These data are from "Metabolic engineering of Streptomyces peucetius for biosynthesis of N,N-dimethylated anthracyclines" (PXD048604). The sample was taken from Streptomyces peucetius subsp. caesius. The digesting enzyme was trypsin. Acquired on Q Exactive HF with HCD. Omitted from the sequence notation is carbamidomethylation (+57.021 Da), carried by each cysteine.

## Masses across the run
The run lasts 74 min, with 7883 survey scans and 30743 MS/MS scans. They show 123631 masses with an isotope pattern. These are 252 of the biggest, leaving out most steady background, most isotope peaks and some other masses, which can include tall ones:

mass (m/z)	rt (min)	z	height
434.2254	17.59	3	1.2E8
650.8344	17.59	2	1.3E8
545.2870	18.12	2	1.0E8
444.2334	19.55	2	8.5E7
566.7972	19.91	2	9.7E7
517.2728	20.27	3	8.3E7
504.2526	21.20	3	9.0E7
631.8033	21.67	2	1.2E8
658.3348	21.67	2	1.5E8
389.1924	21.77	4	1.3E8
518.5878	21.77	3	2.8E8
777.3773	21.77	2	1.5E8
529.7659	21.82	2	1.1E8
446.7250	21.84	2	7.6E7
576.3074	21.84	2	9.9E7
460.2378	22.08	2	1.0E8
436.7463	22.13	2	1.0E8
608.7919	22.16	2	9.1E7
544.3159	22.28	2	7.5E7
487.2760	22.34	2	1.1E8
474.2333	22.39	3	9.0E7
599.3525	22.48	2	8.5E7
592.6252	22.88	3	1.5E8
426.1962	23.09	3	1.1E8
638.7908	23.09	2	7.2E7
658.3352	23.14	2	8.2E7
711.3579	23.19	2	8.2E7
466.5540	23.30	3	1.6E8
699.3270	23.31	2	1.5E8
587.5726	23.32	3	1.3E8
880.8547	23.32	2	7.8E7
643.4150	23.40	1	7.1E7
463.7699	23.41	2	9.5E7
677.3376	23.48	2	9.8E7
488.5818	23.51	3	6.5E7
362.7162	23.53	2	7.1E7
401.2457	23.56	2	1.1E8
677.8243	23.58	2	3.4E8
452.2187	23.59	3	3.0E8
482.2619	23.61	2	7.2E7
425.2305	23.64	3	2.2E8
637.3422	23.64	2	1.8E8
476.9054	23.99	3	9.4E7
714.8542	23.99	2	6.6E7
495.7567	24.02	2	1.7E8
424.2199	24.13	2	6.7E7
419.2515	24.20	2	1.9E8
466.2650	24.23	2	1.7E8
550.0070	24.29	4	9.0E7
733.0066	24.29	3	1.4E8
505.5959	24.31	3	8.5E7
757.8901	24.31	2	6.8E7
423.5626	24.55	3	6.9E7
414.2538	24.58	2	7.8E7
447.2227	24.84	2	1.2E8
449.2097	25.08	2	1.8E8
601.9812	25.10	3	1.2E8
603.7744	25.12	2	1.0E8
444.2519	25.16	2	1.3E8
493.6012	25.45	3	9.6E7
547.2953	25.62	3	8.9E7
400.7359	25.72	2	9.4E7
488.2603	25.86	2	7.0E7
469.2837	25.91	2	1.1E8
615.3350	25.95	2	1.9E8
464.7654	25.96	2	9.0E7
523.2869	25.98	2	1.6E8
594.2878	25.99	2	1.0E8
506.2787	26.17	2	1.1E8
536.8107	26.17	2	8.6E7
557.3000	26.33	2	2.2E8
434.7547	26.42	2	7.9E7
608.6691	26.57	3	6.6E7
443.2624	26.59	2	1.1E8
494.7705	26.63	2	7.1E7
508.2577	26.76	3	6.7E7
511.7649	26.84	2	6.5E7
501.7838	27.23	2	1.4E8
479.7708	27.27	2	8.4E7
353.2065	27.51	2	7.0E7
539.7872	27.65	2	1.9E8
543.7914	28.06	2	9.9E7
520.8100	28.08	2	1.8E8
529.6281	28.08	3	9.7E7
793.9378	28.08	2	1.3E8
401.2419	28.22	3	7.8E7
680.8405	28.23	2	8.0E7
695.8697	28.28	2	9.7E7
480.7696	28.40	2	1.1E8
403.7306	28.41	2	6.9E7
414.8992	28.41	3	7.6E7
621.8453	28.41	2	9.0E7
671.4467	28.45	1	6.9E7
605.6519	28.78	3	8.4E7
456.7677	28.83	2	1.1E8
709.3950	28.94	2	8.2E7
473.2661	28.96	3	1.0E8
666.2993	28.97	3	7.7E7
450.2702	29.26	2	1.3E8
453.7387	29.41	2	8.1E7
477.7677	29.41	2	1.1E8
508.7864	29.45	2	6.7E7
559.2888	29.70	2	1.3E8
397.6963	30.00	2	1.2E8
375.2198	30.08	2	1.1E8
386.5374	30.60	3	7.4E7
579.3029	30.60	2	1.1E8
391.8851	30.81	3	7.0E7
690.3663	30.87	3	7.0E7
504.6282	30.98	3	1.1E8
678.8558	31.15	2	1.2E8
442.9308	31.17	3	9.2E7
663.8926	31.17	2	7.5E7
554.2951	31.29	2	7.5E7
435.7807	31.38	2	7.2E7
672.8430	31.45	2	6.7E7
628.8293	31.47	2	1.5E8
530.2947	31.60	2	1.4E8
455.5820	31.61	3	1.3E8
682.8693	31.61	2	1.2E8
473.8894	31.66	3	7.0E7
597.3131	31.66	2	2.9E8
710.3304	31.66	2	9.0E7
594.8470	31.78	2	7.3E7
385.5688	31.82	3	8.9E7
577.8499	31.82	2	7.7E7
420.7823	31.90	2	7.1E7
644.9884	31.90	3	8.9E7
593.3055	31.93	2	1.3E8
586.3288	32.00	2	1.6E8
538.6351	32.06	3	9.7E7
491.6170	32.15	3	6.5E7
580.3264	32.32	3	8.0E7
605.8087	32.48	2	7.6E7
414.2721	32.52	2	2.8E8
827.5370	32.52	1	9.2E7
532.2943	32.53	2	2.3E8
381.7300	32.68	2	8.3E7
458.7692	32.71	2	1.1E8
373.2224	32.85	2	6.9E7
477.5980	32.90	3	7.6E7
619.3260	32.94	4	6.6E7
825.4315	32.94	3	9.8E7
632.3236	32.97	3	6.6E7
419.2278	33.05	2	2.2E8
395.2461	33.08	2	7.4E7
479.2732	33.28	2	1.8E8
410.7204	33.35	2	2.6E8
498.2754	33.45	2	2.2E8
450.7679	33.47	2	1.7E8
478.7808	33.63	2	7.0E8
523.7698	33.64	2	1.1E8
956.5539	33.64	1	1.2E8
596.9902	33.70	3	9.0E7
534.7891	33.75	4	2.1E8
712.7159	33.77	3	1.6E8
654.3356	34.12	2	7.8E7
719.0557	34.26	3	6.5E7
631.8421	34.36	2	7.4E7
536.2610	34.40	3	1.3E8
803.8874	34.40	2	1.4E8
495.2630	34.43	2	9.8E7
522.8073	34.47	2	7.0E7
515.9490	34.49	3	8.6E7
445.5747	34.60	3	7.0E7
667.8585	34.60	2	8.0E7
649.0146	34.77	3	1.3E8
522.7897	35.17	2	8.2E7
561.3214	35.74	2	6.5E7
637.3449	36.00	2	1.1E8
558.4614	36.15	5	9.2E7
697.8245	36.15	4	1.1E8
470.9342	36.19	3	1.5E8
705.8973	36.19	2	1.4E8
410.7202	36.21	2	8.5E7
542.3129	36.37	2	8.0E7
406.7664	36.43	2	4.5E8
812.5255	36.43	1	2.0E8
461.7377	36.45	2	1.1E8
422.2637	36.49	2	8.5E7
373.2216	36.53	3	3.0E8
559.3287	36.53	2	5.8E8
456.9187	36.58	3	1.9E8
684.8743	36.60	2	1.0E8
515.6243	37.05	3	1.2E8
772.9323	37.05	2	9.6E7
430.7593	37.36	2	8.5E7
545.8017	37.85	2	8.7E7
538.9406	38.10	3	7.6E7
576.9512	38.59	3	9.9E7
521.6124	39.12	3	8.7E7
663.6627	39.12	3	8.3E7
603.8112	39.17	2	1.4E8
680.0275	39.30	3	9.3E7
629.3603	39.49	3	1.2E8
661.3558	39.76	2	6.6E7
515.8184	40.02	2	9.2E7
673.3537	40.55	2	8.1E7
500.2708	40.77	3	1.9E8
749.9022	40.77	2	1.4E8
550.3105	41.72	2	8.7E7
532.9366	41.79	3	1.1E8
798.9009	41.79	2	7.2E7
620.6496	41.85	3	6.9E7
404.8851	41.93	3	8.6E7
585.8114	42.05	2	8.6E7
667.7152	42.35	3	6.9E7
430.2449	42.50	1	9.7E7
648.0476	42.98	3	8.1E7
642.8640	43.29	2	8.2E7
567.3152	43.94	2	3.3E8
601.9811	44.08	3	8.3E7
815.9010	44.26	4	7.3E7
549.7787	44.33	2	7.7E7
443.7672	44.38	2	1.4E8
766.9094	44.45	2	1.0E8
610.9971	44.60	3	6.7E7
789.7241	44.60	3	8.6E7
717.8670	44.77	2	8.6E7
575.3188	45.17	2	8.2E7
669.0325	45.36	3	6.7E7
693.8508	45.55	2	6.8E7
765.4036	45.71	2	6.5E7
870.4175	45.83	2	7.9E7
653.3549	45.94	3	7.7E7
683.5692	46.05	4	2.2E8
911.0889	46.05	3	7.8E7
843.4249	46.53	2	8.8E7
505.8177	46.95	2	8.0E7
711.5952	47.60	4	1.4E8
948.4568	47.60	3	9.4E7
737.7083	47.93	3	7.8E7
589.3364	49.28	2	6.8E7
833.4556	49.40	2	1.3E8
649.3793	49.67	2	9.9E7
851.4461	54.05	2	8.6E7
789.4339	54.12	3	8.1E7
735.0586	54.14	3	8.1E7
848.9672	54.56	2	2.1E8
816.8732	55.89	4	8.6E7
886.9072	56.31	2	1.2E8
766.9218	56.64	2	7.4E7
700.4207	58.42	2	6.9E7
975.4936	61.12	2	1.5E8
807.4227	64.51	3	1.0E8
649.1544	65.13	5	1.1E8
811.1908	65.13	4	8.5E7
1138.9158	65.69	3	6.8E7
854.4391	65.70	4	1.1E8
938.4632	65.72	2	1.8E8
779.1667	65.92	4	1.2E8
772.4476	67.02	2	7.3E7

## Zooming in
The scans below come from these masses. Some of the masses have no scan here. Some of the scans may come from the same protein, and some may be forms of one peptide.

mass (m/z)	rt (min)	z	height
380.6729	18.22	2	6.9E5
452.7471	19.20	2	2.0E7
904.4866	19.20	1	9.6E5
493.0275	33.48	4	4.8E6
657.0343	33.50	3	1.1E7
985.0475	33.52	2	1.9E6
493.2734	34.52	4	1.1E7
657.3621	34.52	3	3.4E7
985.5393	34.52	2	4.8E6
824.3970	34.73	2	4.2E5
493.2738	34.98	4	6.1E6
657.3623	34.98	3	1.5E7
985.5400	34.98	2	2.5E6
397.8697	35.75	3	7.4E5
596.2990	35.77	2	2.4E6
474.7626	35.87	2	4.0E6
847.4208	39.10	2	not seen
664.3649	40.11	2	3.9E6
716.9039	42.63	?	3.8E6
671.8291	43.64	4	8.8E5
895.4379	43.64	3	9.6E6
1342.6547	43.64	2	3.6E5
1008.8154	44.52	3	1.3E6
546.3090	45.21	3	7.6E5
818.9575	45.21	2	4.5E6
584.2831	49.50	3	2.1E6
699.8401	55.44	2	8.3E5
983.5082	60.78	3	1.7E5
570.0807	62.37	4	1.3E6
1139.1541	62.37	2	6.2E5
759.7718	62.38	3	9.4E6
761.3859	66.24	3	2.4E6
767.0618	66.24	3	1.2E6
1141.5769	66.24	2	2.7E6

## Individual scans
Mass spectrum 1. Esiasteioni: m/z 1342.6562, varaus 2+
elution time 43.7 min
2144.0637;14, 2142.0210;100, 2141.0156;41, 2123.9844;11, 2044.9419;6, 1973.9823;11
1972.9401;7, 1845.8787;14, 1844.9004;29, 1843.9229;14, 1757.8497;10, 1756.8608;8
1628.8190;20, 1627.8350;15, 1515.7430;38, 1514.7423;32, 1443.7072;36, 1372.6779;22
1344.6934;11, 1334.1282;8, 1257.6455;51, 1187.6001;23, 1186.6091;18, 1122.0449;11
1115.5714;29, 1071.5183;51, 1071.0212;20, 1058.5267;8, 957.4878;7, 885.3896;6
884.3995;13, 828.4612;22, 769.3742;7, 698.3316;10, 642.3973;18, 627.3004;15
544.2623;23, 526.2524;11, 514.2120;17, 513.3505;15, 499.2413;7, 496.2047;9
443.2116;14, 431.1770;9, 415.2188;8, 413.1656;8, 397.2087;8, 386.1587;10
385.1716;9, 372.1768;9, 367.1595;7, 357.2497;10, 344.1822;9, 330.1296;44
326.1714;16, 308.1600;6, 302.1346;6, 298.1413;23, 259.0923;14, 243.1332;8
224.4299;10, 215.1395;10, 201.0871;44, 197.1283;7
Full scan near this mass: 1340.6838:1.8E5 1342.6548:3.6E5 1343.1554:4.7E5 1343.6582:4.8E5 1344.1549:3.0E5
Match: AEELTPAESELAADAAGTEGEERPIK (prob. 99%)
Peaks accounted for: y21 isotope (2142.02), y12 (1257.65), b3 (330.13), b2 (201.09), y21 (2141.02), y15 isotope (1515.74), y14 (1443.71), y15 (1514.74), y10 (1115.57), internal PAE (298.14), b5 (544.26), y13 (1372.68), y7 (828.46), y21^2+ (1071.02), y5 (642.40), y11 (1186.61), internal PAESE (514.21), internal ELT-18 (326.17), y16 (1627.84), y4 (513.35), internal PAESEL (627.30), internal EE (259.09), y18 (1843.92), b4 (443.21), b5-18 (526.25), y21-17 (2123.98), y17 isotope (1757.85), y3 (357.25), internal LT (215.14), internal PAES (385.17), internal ELT (344.18), internal EEL (372.18), a4 (415.22), parent-17^2+ (1334.13), internal EL (243.13), y17 (1756.86), internal LT-18 (197.13), y8 (957.49), y19 (1972.94), a3 (302.13)

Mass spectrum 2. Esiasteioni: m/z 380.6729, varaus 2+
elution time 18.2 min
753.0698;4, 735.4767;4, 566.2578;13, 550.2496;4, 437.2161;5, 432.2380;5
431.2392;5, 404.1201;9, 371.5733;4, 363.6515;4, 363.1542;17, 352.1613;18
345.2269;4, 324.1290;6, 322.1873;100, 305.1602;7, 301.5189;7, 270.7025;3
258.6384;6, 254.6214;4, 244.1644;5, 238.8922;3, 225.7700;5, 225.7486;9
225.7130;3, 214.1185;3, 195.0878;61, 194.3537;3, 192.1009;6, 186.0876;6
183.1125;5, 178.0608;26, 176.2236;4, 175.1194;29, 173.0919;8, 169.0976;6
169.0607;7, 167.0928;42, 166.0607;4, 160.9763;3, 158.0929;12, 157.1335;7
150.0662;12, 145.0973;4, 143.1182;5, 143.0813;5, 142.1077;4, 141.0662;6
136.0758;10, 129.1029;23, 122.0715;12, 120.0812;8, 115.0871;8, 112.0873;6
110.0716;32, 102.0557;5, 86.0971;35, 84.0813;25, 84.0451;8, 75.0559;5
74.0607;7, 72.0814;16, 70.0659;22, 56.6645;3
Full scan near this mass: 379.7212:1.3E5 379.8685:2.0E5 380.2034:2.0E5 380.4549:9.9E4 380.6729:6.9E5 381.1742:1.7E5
Match: no confident match

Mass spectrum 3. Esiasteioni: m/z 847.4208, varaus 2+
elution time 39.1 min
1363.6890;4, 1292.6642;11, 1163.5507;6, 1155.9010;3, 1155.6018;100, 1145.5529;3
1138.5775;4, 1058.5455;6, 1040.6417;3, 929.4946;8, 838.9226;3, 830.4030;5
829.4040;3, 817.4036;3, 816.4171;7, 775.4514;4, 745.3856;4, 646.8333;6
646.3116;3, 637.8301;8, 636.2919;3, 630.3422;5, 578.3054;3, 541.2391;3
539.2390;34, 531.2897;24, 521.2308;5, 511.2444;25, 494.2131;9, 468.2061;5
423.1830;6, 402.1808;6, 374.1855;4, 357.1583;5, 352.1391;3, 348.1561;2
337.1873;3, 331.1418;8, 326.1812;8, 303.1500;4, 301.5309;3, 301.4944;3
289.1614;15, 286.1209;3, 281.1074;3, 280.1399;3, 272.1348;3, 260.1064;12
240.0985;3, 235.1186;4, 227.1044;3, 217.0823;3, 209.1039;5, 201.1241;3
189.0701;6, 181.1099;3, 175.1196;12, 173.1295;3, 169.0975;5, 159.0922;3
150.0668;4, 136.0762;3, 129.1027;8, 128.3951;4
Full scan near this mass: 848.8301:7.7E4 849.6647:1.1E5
Match: GMAAAHPELAVDIENR (prob. 99%)
Peaks accounted for: y10 (1155.60), b6 (539.24), a6 (511.24), y4 (531.29), y2 (289.16), y1 (175.12), b3 (260.11), y11 (1292.66), y11-18^2+ (637.83), y8 (929.49), b4 (331.14), y7 (816.42), b5 (402.18), b2 (189.07), y11^2+ (646.83), b12 (1163.55), y9 (1058.55), internal AH (209.10), b6-18 (521.23), a4 (303.15), y6 (745.39), y12 (1363.69), y10-17 (1138.58), a5 (374.19), internal HP (235.12), y10^2+ (578.31), y2-17 (272.13), internal AH-28 (181.11), internal PE (227.10), y5 (646.31), b12-18 (1145.55), b7 (636.29), internal AAH (280.14)

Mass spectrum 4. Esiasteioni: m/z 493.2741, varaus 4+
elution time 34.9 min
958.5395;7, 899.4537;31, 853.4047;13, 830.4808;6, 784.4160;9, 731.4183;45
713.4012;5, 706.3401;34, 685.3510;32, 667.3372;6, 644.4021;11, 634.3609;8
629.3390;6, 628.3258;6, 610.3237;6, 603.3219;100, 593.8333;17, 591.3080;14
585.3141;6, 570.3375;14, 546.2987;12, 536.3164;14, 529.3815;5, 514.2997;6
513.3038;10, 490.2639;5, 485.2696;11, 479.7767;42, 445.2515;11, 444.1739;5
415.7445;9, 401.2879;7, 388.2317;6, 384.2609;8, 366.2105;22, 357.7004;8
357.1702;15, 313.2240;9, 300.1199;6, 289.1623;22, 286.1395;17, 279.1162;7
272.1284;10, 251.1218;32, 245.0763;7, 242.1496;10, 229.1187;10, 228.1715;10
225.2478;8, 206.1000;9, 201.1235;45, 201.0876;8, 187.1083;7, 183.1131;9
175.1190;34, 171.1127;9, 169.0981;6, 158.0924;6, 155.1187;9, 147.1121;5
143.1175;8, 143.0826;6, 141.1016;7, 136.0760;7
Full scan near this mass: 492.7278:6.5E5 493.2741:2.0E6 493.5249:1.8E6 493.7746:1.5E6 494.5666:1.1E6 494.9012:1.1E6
Match: KLAAEN[+0.9840]GVDLGAVKGTGVGGR (prob. 98%)
Peaks accounted for: y7 (603.32), y8 (731.42), internal DL-28 (201.12), y11^2+ (479.78), y1 (175.12), b7 (685.35), b9 (899.45), y8^2+ (366.21), y3 (289.16), internal DLG (286.14), y13^2+ (593.83), y12^2+ (536.32), y6 (546.30), y5 (445.25), internal VK (228.17), internal DL (229.12), b5 (513.30), internal LGA (242.15), y9^2+ (415.74), b8 (784.42), internal LG (171.11), b3 (313.22), internal LG-28 (143.12), y8-17^2+ (357.70), internal AE (201.09), b4 (384.26), y14-18^2+ (634.36), y11 (958.54), internal EN[+0.9840] (245.08), y7-18 (585.31), y4 (388.23), y9 (830.48), internal AA (143.08), b6-18 (610.32), y1-17 (158.09), b7-18 (667.34), b6 (628.33), y8-18 (713.40)

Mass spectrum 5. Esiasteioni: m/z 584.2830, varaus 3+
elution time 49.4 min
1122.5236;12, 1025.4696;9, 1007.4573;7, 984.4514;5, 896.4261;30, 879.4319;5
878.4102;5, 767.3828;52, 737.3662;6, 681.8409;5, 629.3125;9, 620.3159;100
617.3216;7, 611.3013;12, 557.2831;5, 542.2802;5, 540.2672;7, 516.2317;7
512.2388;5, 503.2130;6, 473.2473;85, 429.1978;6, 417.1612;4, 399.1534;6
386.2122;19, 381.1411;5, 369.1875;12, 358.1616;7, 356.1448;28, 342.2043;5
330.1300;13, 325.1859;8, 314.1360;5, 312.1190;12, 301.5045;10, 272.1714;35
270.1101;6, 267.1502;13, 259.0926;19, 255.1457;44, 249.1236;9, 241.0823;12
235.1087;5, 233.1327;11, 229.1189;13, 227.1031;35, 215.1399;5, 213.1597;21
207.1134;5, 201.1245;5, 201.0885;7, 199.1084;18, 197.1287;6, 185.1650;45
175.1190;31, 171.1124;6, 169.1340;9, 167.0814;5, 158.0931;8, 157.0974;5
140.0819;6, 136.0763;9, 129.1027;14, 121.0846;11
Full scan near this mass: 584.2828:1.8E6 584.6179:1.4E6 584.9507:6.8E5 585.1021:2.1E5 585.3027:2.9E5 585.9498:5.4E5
Match: IVEEASPEEFFSNPR (prob. 99%)
Peaks accounted for: y5 (620.32), y4 (473.25), y6 (767.38), a2 (185.17), y2-17 (255.15), internal PE (227.10), y2 (272.17), y1 (175.12), y7 (896.43), internal PEE (356.14), b2 (213.16), y3 (386.21), internal EE (259.09), internal PE-28 (199.11), internal EEA (330.13), internal VE (229.12), y9 (1122.52), y3-17 (369.19), internal EEA-18 (312.12), internal EE-18 (241.08), b6-18 (611.30), y8 (1025.47), b6 (629.31), y1-17 (158.09), internal VEE (358.16), internal EA (201.09), y8-18 (1007.46), internal VEEA (429.20), internal PEEF (503.21), b9 (984.45), internal VE-28 (201.12), internal FS-28 (207.11), internal SPE (314.14), internal FS (235.11), b3 (342.20), y7-18 (878.41), b5 (542.28), internal EEAS (417.16)

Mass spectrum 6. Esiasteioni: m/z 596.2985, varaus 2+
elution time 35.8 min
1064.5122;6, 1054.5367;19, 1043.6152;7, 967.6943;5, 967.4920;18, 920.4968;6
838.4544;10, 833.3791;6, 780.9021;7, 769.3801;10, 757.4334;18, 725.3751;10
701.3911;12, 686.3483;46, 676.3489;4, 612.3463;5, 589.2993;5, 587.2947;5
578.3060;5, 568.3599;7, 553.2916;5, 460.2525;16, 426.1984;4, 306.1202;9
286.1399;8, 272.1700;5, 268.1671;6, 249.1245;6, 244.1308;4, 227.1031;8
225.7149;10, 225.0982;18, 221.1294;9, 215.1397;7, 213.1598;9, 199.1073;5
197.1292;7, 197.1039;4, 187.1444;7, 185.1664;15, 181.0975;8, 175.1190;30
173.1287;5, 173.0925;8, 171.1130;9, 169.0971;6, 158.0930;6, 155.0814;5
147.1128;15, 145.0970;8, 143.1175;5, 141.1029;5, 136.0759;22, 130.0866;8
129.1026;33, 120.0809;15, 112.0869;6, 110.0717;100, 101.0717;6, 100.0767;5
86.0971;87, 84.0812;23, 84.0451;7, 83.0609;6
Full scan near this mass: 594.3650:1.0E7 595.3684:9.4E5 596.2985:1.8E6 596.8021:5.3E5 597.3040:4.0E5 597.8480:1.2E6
Match: HSEIFFNAAR (prob. 99%)
Peaks accounted for: imm. H (110.07), imm. L/I (86.10), y1 (175.12), y9 (1054.54), b2 (225.10), y8 (967.49), imm. F (120.08), y6 (725.38), y7 (838.45), imm. E-18 (84.05), y1-17 (158.09), imm. R-17 (112.09), y5 (578.31), parent-18^2+ (587.29), a2 (197.10)

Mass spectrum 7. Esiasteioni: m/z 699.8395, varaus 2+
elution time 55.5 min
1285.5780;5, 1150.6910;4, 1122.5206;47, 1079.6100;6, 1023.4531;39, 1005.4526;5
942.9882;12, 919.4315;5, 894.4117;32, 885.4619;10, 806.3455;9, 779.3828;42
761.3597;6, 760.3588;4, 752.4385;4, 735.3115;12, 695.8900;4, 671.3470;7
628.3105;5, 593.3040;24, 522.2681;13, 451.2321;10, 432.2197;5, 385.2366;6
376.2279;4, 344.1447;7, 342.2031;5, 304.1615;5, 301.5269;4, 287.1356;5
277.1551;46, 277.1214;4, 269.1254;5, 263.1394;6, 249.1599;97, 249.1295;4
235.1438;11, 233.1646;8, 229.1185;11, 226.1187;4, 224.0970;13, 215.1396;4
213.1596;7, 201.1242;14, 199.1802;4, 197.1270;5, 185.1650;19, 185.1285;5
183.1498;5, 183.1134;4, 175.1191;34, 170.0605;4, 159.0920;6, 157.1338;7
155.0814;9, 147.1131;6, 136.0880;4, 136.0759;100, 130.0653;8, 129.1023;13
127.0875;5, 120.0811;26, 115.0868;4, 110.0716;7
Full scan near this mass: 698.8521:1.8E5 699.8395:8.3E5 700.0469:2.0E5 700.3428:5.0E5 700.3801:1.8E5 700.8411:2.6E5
Match: LYVEDWAAFER (prob. 99%)
Peaks accounted for: imm. Y (136.08), a2 (249.16), y9 (1122.52), b2 (277.16), y6 (779.38), y8 (1023.45), y1 (175.12), y7 (894.41), imm. F (120.08), y5 (593.30), internal VE-28 (201.12), y4 (522.27), internal YV-28 (235.14), internal VE (229.12), y3 (451.23), internal VED (344.14), imm. W (159.09), internal YV (263.14), y10 (1285.58), y2-17 (287.14), y2 (304.16)

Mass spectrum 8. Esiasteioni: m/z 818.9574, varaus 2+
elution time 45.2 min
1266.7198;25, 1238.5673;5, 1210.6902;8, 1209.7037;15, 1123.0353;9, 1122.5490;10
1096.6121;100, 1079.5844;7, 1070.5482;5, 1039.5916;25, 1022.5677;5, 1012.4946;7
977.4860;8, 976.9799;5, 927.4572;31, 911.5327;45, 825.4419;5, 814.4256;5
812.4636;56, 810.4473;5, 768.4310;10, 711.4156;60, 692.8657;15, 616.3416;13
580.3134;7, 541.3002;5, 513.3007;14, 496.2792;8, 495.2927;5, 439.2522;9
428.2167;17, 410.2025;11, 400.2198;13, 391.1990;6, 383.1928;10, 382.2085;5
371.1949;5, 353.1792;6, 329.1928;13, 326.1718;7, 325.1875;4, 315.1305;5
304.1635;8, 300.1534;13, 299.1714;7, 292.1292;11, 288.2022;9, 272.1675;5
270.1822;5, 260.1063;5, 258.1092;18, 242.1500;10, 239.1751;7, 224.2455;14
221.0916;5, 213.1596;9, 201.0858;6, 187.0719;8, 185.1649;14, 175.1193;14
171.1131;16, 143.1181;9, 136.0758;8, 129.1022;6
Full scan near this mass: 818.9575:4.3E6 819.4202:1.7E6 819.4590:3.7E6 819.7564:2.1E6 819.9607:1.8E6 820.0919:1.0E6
Match: LGEAGLGQVTPATLGPR (prob. 99%)
Peaks accounted for: y11 (1096.61), y7 (711.42), y8 (812.46), y9 (911.53), y10 (1039.59), y13 (1266.72), internal GEA (258.11), b5 (428.22), b2 (171.11), y12 (1209.70), y1 (175.12), a6 (513.30), b3 (300.15), y3 (329.19), a5 (400.22), b5-18 (410.20), internal AGL (242.15), a2 (143.12), internal GE (187.07), y11-17 (1079.58), internal LGQ (299.17), b7-18 (580.31), internal EA (201.09), b4-18 (353.18), b6 (541.30), parent-17^2+ (810.45), y10-17 (1022.57), internal GEAG (315.13), b4 (371.19), b9 (825.44)

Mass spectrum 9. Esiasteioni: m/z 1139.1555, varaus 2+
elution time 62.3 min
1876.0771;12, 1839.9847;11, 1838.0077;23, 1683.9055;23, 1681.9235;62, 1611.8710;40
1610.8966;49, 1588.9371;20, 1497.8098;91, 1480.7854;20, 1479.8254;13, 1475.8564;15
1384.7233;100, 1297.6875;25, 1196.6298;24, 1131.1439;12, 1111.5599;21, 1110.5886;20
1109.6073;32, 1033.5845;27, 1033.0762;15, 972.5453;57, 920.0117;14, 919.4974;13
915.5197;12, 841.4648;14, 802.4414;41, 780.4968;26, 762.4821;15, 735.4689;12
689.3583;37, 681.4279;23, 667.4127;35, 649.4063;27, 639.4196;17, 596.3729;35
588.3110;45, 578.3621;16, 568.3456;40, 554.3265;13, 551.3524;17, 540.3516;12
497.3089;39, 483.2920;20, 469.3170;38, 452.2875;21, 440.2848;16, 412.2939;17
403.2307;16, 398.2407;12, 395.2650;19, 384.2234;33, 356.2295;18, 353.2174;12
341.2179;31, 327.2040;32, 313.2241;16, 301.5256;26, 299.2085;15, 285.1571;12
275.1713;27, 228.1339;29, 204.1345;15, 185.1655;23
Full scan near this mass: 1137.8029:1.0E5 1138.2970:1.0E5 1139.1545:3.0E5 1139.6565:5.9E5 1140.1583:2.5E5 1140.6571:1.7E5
Match: VLGGLGVAIISTSHGLLTGQQAGK (prob. 99%)
Peaks accounted for: y14 (1384.72), y15 (1497.81), y17 (1681.92), y10 (972.55), y16 (1610.90), y6 (588.31), y8 (802.44), b6 (497.31), y7 (689.36), b7 (596.37), b8 (667.41), y11 (1109.61), b4 (327.20), internal LGGL (341.22), internal LGG (228.13), b8-18 (649.41), y3 (275.17), y22^2+ isotope (1033.58), b9 (780.50), y13 (1297.69), y12 (1196.63), y19 (1838.01), a2 (185.17), y15-17 (1480.79), b17 (1588.94), a5 (412.29), a8 (639.42), b7-18 (578.36), b5 (440.28), y4 (403.23), y22^2+ (1033.08), b9-18 (762.48), b16 (1475.86), y2 (204.13), a4 (299.21), y17^2+ (841.46), y9 (915.52), internal GGLG (285.16)

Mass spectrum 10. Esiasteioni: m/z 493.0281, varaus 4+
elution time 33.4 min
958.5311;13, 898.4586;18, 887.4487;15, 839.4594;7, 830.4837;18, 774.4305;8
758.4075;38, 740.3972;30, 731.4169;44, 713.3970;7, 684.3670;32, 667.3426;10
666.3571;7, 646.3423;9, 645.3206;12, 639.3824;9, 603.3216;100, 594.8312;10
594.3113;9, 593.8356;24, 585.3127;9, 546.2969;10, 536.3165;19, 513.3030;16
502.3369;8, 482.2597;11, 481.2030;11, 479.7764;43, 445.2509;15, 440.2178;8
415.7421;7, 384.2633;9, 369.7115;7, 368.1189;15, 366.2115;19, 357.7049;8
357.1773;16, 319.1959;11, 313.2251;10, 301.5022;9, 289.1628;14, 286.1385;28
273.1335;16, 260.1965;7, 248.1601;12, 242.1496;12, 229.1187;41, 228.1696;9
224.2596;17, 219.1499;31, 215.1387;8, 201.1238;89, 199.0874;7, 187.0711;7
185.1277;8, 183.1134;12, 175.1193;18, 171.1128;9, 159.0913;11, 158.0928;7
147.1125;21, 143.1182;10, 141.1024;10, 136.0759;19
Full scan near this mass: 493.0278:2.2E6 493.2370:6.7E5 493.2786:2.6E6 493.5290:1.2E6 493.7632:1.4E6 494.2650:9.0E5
Relative to scan 4, this peptide measures about 0.98 Da lighter. The peaks in common include scan 4's y8, y8^2+, y9, y9^2+, y11, y11^2+, y12^2+ and y13^2+. Shifted by that mass: that scan's b7 to 684.37, b9 to 898.46.
Match: KLAAENGVDLGAVKGTGVGGR (prob. 99%)
Peaks accounted for: y7 (603.32), y8 (731.42), y11^2+ (479.78), b7 (684.37), internal DLG (286.14), y13^2+ (593.84), y8^2+ (366.21), y12^2+ (536.32), y9 (830.48), b9 (898.46), y1 (175.12), internal DLGA (357.18), b5 (513.30), y5 (445.25), y3 (289.16), y11 (958.53), internal LGA (242.15), y6 (546.30), internal LG-28 (143.12), b7-17 (667.34), b3 (313.23), b4 (384.26), y7-18 (585.31), internal VK (228.17), internal LG (171.11), internal LA (185.13), y8-17^2+ (357.70), y8-18 (713.40), b7-18 (666.36), y9^2+ (415.74), y1-17 (158.09)
Likely co-fragmented peptide: VELYYATK (2+, m/z 493.77): y1 (147.11), b2 (229.12), y2 (248.16), y3 (319.20), y4 (482.26), y5 (645.32), y6 (758.41), y7 (887.45)

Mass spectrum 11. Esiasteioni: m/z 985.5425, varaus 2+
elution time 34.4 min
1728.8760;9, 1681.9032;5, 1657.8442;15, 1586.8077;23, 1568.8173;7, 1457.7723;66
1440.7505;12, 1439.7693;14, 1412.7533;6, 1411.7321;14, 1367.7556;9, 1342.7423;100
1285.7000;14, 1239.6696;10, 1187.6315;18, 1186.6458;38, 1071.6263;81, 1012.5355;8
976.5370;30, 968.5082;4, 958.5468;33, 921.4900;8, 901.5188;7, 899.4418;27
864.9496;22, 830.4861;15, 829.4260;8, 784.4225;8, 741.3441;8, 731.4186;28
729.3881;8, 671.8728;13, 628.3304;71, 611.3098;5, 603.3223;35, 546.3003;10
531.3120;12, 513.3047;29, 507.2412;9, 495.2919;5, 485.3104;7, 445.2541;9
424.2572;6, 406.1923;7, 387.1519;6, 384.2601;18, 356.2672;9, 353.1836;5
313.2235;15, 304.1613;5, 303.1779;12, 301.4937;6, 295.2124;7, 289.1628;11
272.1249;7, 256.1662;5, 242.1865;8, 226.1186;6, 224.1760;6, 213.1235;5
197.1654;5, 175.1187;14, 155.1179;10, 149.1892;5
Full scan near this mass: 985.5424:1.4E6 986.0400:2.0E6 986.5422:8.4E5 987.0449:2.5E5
Same neutral mass as scan 4, at another charge and at about the same time. Recurring here: that scan's y1, y3, y5, y6, y7, y8, y9 and y11.
Match: KLAAEN[+0.9840]GVDLGAVKGTGVGGR (prob. 99%)
Peaks accounted for: y15 (1342.74), y12 (1071.63), b6 (628.33), y16 (1457.77), y13 (1186.65), y7 (603.32), y11 (958.55), parent-18^2+ (976.54), b5 (513.30), y8 (731.42), b9 (899.44), y17 (1586.81), y19^2+ (864.95), b4 (384.26), y18 (1657.84), b3 (313.22), y9 (830.49), y16-18 (1439.77), y1 (175.12), y15^2+ (671.87), y16-17 (1440.75), y3 (289.16), y6 (546.30), b13 (1239.67), b14 (1367.76), y5 (445.25), a4 (356.27), y19 (1728.88), b2 (242.19), b10 (1012.54), y16^2+ (729.39), y18^2+ (829.43), y20^2+ (921.49), b8 (784.42), y17-18 (1568.82), b3-18 (295.21), internal AAE (272.12), y10 (901.52), a5 (485.31), b2-18 (224.18), internal AAEN[+0.9840] (387.15), b18 (1681.90), b5-18 (495.29), b6-17 (611.31), internal LAA (256.17)

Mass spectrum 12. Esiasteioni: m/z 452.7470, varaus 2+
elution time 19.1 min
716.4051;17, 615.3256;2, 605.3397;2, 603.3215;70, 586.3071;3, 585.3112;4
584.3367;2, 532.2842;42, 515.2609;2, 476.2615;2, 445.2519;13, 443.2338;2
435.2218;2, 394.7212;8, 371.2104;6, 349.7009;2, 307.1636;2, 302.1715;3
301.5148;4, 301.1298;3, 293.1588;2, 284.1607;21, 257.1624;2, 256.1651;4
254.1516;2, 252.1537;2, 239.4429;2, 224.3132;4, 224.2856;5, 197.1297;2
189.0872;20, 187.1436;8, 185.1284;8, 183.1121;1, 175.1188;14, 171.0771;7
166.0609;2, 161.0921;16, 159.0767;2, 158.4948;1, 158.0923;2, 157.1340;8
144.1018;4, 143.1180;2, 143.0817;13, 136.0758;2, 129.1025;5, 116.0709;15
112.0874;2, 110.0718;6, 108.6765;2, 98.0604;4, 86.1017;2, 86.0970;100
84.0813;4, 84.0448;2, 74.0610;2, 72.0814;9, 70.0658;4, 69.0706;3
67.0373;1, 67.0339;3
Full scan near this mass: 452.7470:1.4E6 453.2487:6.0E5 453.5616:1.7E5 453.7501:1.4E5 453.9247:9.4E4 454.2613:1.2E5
Match: STIASGNVR (prob. 99%)
Peaks accounted for: imm. L/I (86.10), y6 (603.32), y5 (532.28), b3-18 (284.16), b2 (189.09), y7 (716.41), a2 (161.09), y1 (175.12), y4 (445.25), imm. V (72.08), internal IA (185.13), internal IA-28 (157.13), b2-18 (171.08), y6-18 (585.31), b3 (302.17), imm. R-17 (112.09), y2-17 (257.16), y1-17 (158.09), y6-18^2+ (293.16), imm. T (74.06), y5-17 (515.26), internal AS (159.08), y7-18^2+ (349.70)

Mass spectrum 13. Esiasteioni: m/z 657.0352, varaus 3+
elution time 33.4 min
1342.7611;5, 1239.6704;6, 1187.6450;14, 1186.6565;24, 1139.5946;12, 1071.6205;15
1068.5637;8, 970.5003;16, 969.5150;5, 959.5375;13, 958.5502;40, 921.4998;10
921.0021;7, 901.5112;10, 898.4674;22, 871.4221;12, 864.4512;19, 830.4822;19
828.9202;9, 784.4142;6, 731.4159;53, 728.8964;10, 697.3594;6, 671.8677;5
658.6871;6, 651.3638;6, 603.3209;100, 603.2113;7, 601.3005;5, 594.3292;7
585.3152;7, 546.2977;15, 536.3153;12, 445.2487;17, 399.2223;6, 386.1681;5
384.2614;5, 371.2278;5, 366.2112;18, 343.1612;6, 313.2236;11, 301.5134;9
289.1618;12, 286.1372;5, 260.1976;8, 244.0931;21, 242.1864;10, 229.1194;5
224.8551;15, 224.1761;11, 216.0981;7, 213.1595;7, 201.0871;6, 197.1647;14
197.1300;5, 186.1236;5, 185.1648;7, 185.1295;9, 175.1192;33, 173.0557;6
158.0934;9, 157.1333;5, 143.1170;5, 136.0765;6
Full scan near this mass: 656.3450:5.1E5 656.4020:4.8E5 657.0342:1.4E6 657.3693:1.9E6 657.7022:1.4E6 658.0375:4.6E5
Same neutral mass as scan 10, in a different charge state and at about the same time. Shared peaks include that scan's y5, y6, y7, y8, y8^2+, y9, y11 and y12^2+.
Match: KLAAENGVDLGAVKGTGVGGR (prob. 99%)
Peaks accounted for: y7 (603.32), y8 (731.42), y11 (958.55), y1 (175.12), y13 (1186.66), b9 (898.47), internal EN (244.09), y9 (830.48), y19^2+ (864.45), y8^2+ (366.21), y5 (445.25), y6 (546.30), y12 (1071.62), y12^2+ (536.32), b12 (1139.59), y3 (289.16), b2-18 (224.18), b3 (313.22), y10 (901.51), b2 (242.19), y16^2+ (728.90), y20^2+ isotope (921.50), internal LA (185.13), y1-17 (158.09), b11 (1068.56), internal GTG (216.10), y20^2+ (921.00), y7-18 (585.32), internal AE (201.09), y17-18^2+ (784.41), parent-17^3+ (651.36), internal DL (229.12), y15^2+ (671.87), internal DLG (286.14), b4 (384.26), internal AAEN (386.17), internal KG (186.12), internal LA-28 (157.13), y15 (1342.76)

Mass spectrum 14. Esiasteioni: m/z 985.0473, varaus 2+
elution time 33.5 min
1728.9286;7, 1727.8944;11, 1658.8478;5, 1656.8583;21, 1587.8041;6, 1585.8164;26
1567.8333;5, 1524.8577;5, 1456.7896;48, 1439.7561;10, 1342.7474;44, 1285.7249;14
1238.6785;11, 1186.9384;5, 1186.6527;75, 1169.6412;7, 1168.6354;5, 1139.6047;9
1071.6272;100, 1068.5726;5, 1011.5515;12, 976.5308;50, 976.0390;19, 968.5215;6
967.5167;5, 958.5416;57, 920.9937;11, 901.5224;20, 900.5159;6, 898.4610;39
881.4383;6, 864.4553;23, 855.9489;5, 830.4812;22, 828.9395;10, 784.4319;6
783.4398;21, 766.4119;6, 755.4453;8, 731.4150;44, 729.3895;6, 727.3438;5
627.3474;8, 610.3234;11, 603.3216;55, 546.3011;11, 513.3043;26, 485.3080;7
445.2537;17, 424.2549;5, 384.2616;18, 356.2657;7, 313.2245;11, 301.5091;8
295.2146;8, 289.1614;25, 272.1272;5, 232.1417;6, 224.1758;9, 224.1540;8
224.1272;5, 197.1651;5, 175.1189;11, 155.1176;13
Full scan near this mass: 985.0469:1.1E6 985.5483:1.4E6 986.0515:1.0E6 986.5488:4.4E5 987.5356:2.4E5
Same neutral mass as scan 10, in a different charge state and at about the same time. Shared peaks include that scan's y1, y3, y5, y6, y7, y8, y9 and y11.
Match: KLAAENGVDLGAVKGTGVGGR (prob. 99%)
Peaks accounted for: y12 (1071.63), y13 (1186.65), y11 (958.54), y7 (603.32), parent-17^2+ (976.53), y16 (1456.79), y8 (731.42), y15 (1342.75), b9 (898.46), y17 (1585.82), b5 (513.30), y3 (289.16), y19^2+ (864.46), y9 (830.48), y18 (1656.86), b8 (783.44), y10 (901.52), parent-18^2+ (976.04), b4 (384.26), y5 (445.25), y14 (1285.72), b10 (1011.55), b6-17 (610.32), y20^2+ (920.99), b13 (1238.68), y1 (175.12), y19 (1727.89), b3 (313.22), y6 (546.30), y18^2+ (828.94), y16-17 (1439.76), b2-18 (224.18), b12 (1139.60), b3-18 (295.21), b6 (627.35), a8 (755.45), a4 (356.27), a5 (485.31), y13-17 (1169.64), b9-17 (881.44), y2 (232.14), b8-17 (766.41), y19-17^2+ (855.95), y13-18 (1168.64), b11 (1068.57), y17-18 (1567.83), b16 (1524.86)

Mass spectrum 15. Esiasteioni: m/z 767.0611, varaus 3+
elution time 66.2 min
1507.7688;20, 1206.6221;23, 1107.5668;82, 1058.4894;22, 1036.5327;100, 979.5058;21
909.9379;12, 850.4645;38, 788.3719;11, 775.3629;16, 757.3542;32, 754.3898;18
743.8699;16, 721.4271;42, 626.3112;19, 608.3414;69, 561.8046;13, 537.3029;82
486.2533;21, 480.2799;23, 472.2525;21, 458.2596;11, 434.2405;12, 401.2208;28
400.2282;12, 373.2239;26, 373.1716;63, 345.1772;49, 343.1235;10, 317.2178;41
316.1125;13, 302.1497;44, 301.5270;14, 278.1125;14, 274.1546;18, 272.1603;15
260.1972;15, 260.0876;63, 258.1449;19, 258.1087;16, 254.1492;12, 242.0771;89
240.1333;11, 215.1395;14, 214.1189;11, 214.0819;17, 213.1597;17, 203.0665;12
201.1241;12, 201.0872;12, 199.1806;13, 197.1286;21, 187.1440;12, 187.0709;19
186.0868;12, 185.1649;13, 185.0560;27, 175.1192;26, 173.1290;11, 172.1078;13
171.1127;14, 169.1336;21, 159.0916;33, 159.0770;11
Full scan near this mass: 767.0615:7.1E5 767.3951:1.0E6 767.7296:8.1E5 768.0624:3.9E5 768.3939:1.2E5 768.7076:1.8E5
Match: DSGLLGTM[+15.9949]PGFVAGEELAGYGLK at M+1 (prob. 85%); or other (prob. 15%)
Peaks accounted for: y10 (1036.53), b3-18 (242.08), y11 (1107.57), y5 (537.30), y6 (608.34), b3 (260.09), b4 (373.17), a4 (345.18), internal PGF (302.15), y7 (721.43), y3 (317.22), y8 (850.46), internal PGFV (401.22), b2-18 (185.06), y4 (480.28), y12 (1206.62), y9 (979.51), b5 (486.25), internal PGFVA (472.25), y15 (1507.77), internal GE (187.07), b7-18 (626.31), internal SGL (258.14), y15^2+ (754.39), internal AGE (258.11), y2 (260.20), internal LGT (272.16), internal GL (171.11), internal GYG (278.11), internal GEE (316.11), internal LGT-18 (254.15), b2 (203.07), internal SGL-18 (240.13), internal GT (159.08), a5 (458.26)

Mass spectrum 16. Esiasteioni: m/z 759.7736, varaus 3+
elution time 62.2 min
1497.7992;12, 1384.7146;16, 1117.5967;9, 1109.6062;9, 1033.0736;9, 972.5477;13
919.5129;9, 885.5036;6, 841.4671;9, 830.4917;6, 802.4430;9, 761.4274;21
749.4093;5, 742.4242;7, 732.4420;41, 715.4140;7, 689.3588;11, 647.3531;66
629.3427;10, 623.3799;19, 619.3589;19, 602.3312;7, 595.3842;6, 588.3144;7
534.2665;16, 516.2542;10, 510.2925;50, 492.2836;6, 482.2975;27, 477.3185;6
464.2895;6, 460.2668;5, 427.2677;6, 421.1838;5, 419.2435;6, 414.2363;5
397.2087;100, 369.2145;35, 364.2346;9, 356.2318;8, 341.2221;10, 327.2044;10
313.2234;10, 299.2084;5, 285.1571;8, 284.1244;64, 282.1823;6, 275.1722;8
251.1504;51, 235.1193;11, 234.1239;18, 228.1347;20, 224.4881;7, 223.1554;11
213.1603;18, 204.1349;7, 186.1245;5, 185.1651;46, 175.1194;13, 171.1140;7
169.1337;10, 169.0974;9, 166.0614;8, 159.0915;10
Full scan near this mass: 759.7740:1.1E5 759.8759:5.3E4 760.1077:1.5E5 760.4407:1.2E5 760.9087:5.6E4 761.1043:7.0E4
Same neutral mass as scan 9, at another charge and at about the same time. The peaks in common include that scan's y7, y8, y10, y11, y14, y15, y17^2+ and y22^2+.
Match: VLGGLGVAIISTSHGLLTGQQAGK (prob. 99%)
Peaks accounted for: a2 (185.17), b2 (213.16), y14 (1384.71), y10 (972.55), y15 (1497.80), y7 (689.36), b4 (327.20), y19^2+ (919.51), y8 (802.44), y17^2+ (841.47), y22^2+ (1033.07), y11 (1109.61), y3 (275.17), y2 (204.13), y6 (588.31), y2-18 (186.12), y15^2+ (749.41), a4 (299.21)

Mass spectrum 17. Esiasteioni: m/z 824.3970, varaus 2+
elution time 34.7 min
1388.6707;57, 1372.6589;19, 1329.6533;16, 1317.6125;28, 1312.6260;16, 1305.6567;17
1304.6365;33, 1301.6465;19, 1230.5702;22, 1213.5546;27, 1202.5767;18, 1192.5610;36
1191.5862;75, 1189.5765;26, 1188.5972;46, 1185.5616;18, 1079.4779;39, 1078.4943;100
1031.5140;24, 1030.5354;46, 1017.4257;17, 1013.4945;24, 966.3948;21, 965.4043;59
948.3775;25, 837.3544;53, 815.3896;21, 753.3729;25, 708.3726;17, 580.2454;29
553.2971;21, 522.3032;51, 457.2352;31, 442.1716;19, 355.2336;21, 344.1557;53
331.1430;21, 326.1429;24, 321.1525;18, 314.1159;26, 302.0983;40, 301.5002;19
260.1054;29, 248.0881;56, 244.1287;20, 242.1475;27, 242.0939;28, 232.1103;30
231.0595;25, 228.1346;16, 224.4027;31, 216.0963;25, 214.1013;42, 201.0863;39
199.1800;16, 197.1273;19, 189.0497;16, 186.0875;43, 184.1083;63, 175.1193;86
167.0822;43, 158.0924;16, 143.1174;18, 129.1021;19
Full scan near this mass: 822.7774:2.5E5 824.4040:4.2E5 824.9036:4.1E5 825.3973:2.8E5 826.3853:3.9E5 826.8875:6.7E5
Match: QMAEGTPRYPVVAND (prob. 99%)
Peaks accounted for: y13 (1388.67), y2 (248.09), y11 (1188.60), y9 (1030.54), y3-17 (302.10), a2 (232.11), b2 (260.11), b2-18 (242.09), b11-17 (1213.55), b3-17 (314.12), y2-17 (231.06), y9-17 (1013.49), b11 (1230.57), parent-18^2+ (815.39), b3 (331.14), b4-18 (442.17), b9-17 (1017.43), b12-17 (1312.63), b12 (1329.65)

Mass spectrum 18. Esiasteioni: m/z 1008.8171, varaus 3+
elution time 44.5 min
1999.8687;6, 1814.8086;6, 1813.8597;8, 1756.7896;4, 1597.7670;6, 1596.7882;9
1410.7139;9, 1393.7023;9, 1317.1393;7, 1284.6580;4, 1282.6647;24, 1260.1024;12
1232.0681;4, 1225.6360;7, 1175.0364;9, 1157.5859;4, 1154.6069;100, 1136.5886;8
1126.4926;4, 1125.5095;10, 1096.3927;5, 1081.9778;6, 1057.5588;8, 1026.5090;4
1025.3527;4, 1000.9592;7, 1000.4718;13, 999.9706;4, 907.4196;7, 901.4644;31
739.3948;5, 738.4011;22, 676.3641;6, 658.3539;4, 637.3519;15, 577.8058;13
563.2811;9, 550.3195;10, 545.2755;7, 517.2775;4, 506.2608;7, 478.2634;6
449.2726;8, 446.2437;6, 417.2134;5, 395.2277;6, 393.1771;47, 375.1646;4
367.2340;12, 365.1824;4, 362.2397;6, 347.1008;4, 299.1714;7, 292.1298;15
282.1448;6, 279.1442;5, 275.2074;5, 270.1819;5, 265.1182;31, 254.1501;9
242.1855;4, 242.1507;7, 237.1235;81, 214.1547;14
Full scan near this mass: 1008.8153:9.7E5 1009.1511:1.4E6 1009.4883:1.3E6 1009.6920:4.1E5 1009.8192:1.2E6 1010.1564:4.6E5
Match: TYQIGIVSYGEGCGEQGAPGVYTSTSSKK (prob. 99%)
Peaks accounted for: y11 (1154.61), a2 (237.12), b3 (393.18), y8 (901.46), b2 (265.12), y13 (1282.66), y7 (738.40), y6 (637.35), internal YQ (292.13), internal QI-28 (214.15), y11^2+ (577.81), y25^2+ (1260.10), y22^2+ (1125.51), y5 (550.32), b5 (563.28), y14 (1410.71), internal PGV (254.15), y14-17 (1393.70), y16 (1596.79), y23^2+ (1175.04), y18 (1813.86), y11-18 (1136.59), y4 (449.27), y10 (1057.56), b4 (506.26), internal QI (242.15), internal QIG (299.17), b5-18 (545.28), y18^2+ (907.42), y12 (1225.64), b6 (676.36), y3 (362.24), a4 (478.26), y21^2+ (1081.98), internal PGVY (417.21), internal GIV (270.18), y2 (275.21), b6-18 (658.35), b3-18 (375.16), internal EGC (347.10), a3 (365.18)

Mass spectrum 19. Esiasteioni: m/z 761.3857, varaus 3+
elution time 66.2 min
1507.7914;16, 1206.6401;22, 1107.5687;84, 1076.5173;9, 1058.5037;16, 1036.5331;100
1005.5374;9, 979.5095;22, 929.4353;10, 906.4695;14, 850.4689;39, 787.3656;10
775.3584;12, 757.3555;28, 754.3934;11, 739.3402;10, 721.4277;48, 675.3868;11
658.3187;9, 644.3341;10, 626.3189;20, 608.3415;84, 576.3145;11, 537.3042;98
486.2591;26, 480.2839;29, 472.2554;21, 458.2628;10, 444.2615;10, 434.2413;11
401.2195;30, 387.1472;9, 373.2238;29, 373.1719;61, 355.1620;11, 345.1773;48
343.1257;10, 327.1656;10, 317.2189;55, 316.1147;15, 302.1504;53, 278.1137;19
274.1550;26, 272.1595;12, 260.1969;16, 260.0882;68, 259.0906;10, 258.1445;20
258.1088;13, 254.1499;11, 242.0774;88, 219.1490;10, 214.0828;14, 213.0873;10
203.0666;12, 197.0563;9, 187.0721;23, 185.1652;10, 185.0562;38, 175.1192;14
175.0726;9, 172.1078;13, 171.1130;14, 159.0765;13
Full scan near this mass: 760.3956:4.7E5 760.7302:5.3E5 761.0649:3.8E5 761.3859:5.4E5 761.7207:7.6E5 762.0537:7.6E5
Match: DSGLLGTMPGFVAGEELAGYGLK (prob. 99%)
Peaks accounted for: y10 (1036.53), y5 (537.30), b3-18 (242.08), y6 (608.34), y11 (1107.57), b3 (260.09), b4 (373.17), y3 (317.22), internal PGF (302.15), a4 (345.18), y7 (721.43), y8 (850.47), b2-18 (185.06), internal PGFV (401.22), y4 (480.28), b8-18 (757.36), b5 (486.26), internal GE (187.07), y9 (979.51), y12 (1206.64), internal PGFVA (472.26), internal SGL (258.14), b7-18 (626.32), internal GYG (278.11), y2 (260.20), y15 (1507.79), b11-18 (1058.50), internal GEE (316.11), internal GL (171.11), internal GT (159.08), internal AGE (258.11), b2 (203.07), b8 (775.36), internal LGT (272.16), b4-18 (355.16), internal LGT-18 (254.15), y15^2+ (754.39), internal EE (259.09), b10 (929.44), b7 (644.33), a5 (458.26), b11 (1076.52), a2 (175.07)

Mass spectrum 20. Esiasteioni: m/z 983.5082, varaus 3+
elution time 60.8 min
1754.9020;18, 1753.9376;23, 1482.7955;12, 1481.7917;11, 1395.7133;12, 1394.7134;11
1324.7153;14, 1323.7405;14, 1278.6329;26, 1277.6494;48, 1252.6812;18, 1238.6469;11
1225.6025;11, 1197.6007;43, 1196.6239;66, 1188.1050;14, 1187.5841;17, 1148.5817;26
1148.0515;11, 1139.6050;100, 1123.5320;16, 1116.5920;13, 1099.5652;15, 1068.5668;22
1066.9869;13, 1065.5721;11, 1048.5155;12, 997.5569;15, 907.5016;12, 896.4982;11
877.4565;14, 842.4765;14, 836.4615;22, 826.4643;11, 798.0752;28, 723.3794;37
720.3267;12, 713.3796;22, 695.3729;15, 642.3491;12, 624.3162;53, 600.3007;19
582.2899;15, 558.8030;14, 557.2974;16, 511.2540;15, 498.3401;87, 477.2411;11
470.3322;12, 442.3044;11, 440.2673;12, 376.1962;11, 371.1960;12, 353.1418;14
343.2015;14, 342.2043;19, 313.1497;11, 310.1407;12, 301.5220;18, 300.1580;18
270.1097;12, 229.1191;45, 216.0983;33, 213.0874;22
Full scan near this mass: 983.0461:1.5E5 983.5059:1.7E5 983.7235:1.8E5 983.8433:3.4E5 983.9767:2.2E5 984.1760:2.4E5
Match: none found
Several fragments fit a peptide of similar m/z: LADALSAALPEAGTADPLLR (2+, m/z 983.04): b3 (300.16), y4 (498.34), b7 (642.35), b8 (713.38), b9 (826.46), y8 (842.48), y11 (1139.61), y12 (1252.68), y15 (1481.79)

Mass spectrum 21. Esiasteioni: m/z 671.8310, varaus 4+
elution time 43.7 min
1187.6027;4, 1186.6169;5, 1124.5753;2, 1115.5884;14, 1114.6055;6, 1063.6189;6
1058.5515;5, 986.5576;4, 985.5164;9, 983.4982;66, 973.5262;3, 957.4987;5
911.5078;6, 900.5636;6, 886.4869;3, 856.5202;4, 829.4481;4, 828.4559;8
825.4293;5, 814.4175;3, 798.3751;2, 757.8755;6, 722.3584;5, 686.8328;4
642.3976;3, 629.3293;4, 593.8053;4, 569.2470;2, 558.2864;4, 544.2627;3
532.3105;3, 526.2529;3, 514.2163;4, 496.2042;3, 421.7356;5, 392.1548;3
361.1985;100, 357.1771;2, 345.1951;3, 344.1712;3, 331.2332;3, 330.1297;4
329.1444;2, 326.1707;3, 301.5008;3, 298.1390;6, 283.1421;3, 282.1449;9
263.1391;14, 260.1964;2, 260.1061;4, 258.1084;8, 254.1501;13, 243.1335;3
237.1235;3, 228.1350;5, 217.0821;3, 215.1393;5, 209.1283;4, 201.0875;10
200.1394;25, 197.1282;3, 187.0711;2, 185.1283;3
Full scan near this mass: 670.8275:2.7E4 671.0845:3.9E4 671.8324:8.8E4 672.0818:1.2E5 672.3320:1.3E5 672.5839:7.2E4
The same neutral mass as scan 1, in a different charge state and at about the same time. Shared peaks include scan 1's b2, b3, b5, y5, y7, y8 and y11.
Match: AEELTPAESELAADAAGTEGEERPIK (prob. 99%)
Peaks accounted for: b2 (201.09), y7 (828.46), y15^2+ (757.88), y14^2+ (722.36), y8 (957.50), y11 (1186.62), y9 (1058.55), y12^2+ (629.33), b3 (330.13), y10^2+ (558.29), y13^2+ (686.83), y11^2+ (593.81), y16^2+ (814.42), b5 (544.26), b5-18 (526.25), y5 (642.40), y2 (260.20)

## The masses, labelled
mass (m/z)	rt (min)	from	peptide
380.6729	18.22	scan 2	no label
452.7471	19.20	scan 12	STIASGNVR
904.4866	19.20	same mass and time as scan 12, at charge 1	STIASGNVR
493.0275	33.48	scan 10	KLAAENGVDLGAVKGTGVGGR
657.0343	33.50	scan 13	KLAAENGVDLGAVKGTGVGGR
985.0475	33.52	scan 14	KLAAENGVDLGAVKGTGVGGR
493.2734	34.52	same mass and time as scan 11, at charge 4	KLAAEN[+0.9840]GVDLGAVKGTGVGGR
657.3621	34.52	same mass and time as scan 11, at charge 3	KLAAEN[+0.9840]GVDLGAVKGTGVGGR
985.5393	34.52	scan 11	KLAAEN[+0.9840]GVDLGAVKGTGVGGR
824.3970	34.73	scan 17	QMAEGTPRYPVVAND
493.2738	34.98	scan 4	KLAAEN[+0.9840]GVDLGAVKGTGVGGR
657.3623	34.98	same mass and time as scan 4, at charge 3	KLAAEN[+0.9840]GVDLGAVKGTGVGGR
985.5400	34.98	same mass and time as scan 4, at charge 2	KLAAEN[+0.9840]GVDLGAVKGTGVGGR
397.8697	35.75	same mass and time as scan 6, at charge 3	HSEIFFNAAR
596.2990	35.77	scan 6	HSEIFFNAAR
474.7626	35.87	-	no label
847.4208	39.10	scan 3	GMAAAHPELAVDIENR
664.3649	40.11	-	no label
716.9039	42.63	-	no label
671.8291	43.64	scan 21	AEELTPAESELAADAAGTEGEERPIK
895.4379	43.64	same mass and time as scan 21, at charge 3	AEELTPAESELAADAAGTEGEERPIK
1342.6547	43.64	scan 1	AEELTPAESELAADAAGTEGEERPIK
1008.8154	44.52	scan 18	TYQIGIVSYGEGCGEQGAPGVYTSTSSKK
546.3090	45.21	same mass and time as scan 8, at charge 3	LGEAGLGQVTPATLGPR
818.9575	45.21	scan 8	LGEAGLGQVTPATLGPR
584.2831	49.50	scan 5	IVEEASPEEFFSNPR
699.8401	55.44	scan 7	LYVEDWAAFER
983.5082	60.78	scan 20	no label
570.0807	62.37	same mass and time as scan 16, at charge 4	VLGGLGVAIISTSHGLLTGQQAGK
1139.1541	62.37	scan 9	VLGGLGVAIISTSHGLLTGQQAGK
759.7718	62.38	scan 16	VLGGLGVAIISTSHGLLTGQQAGK
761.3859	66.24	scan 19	DSGLLGTMPGFVAGEELAGYGLK
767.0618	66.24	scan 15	DSGLLGTM[+15.9949]PGFVAGEELAGYGLK at M+1
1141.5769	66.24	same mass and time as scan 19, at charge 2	DSGLLGTMPGFVAGEELAGYGLK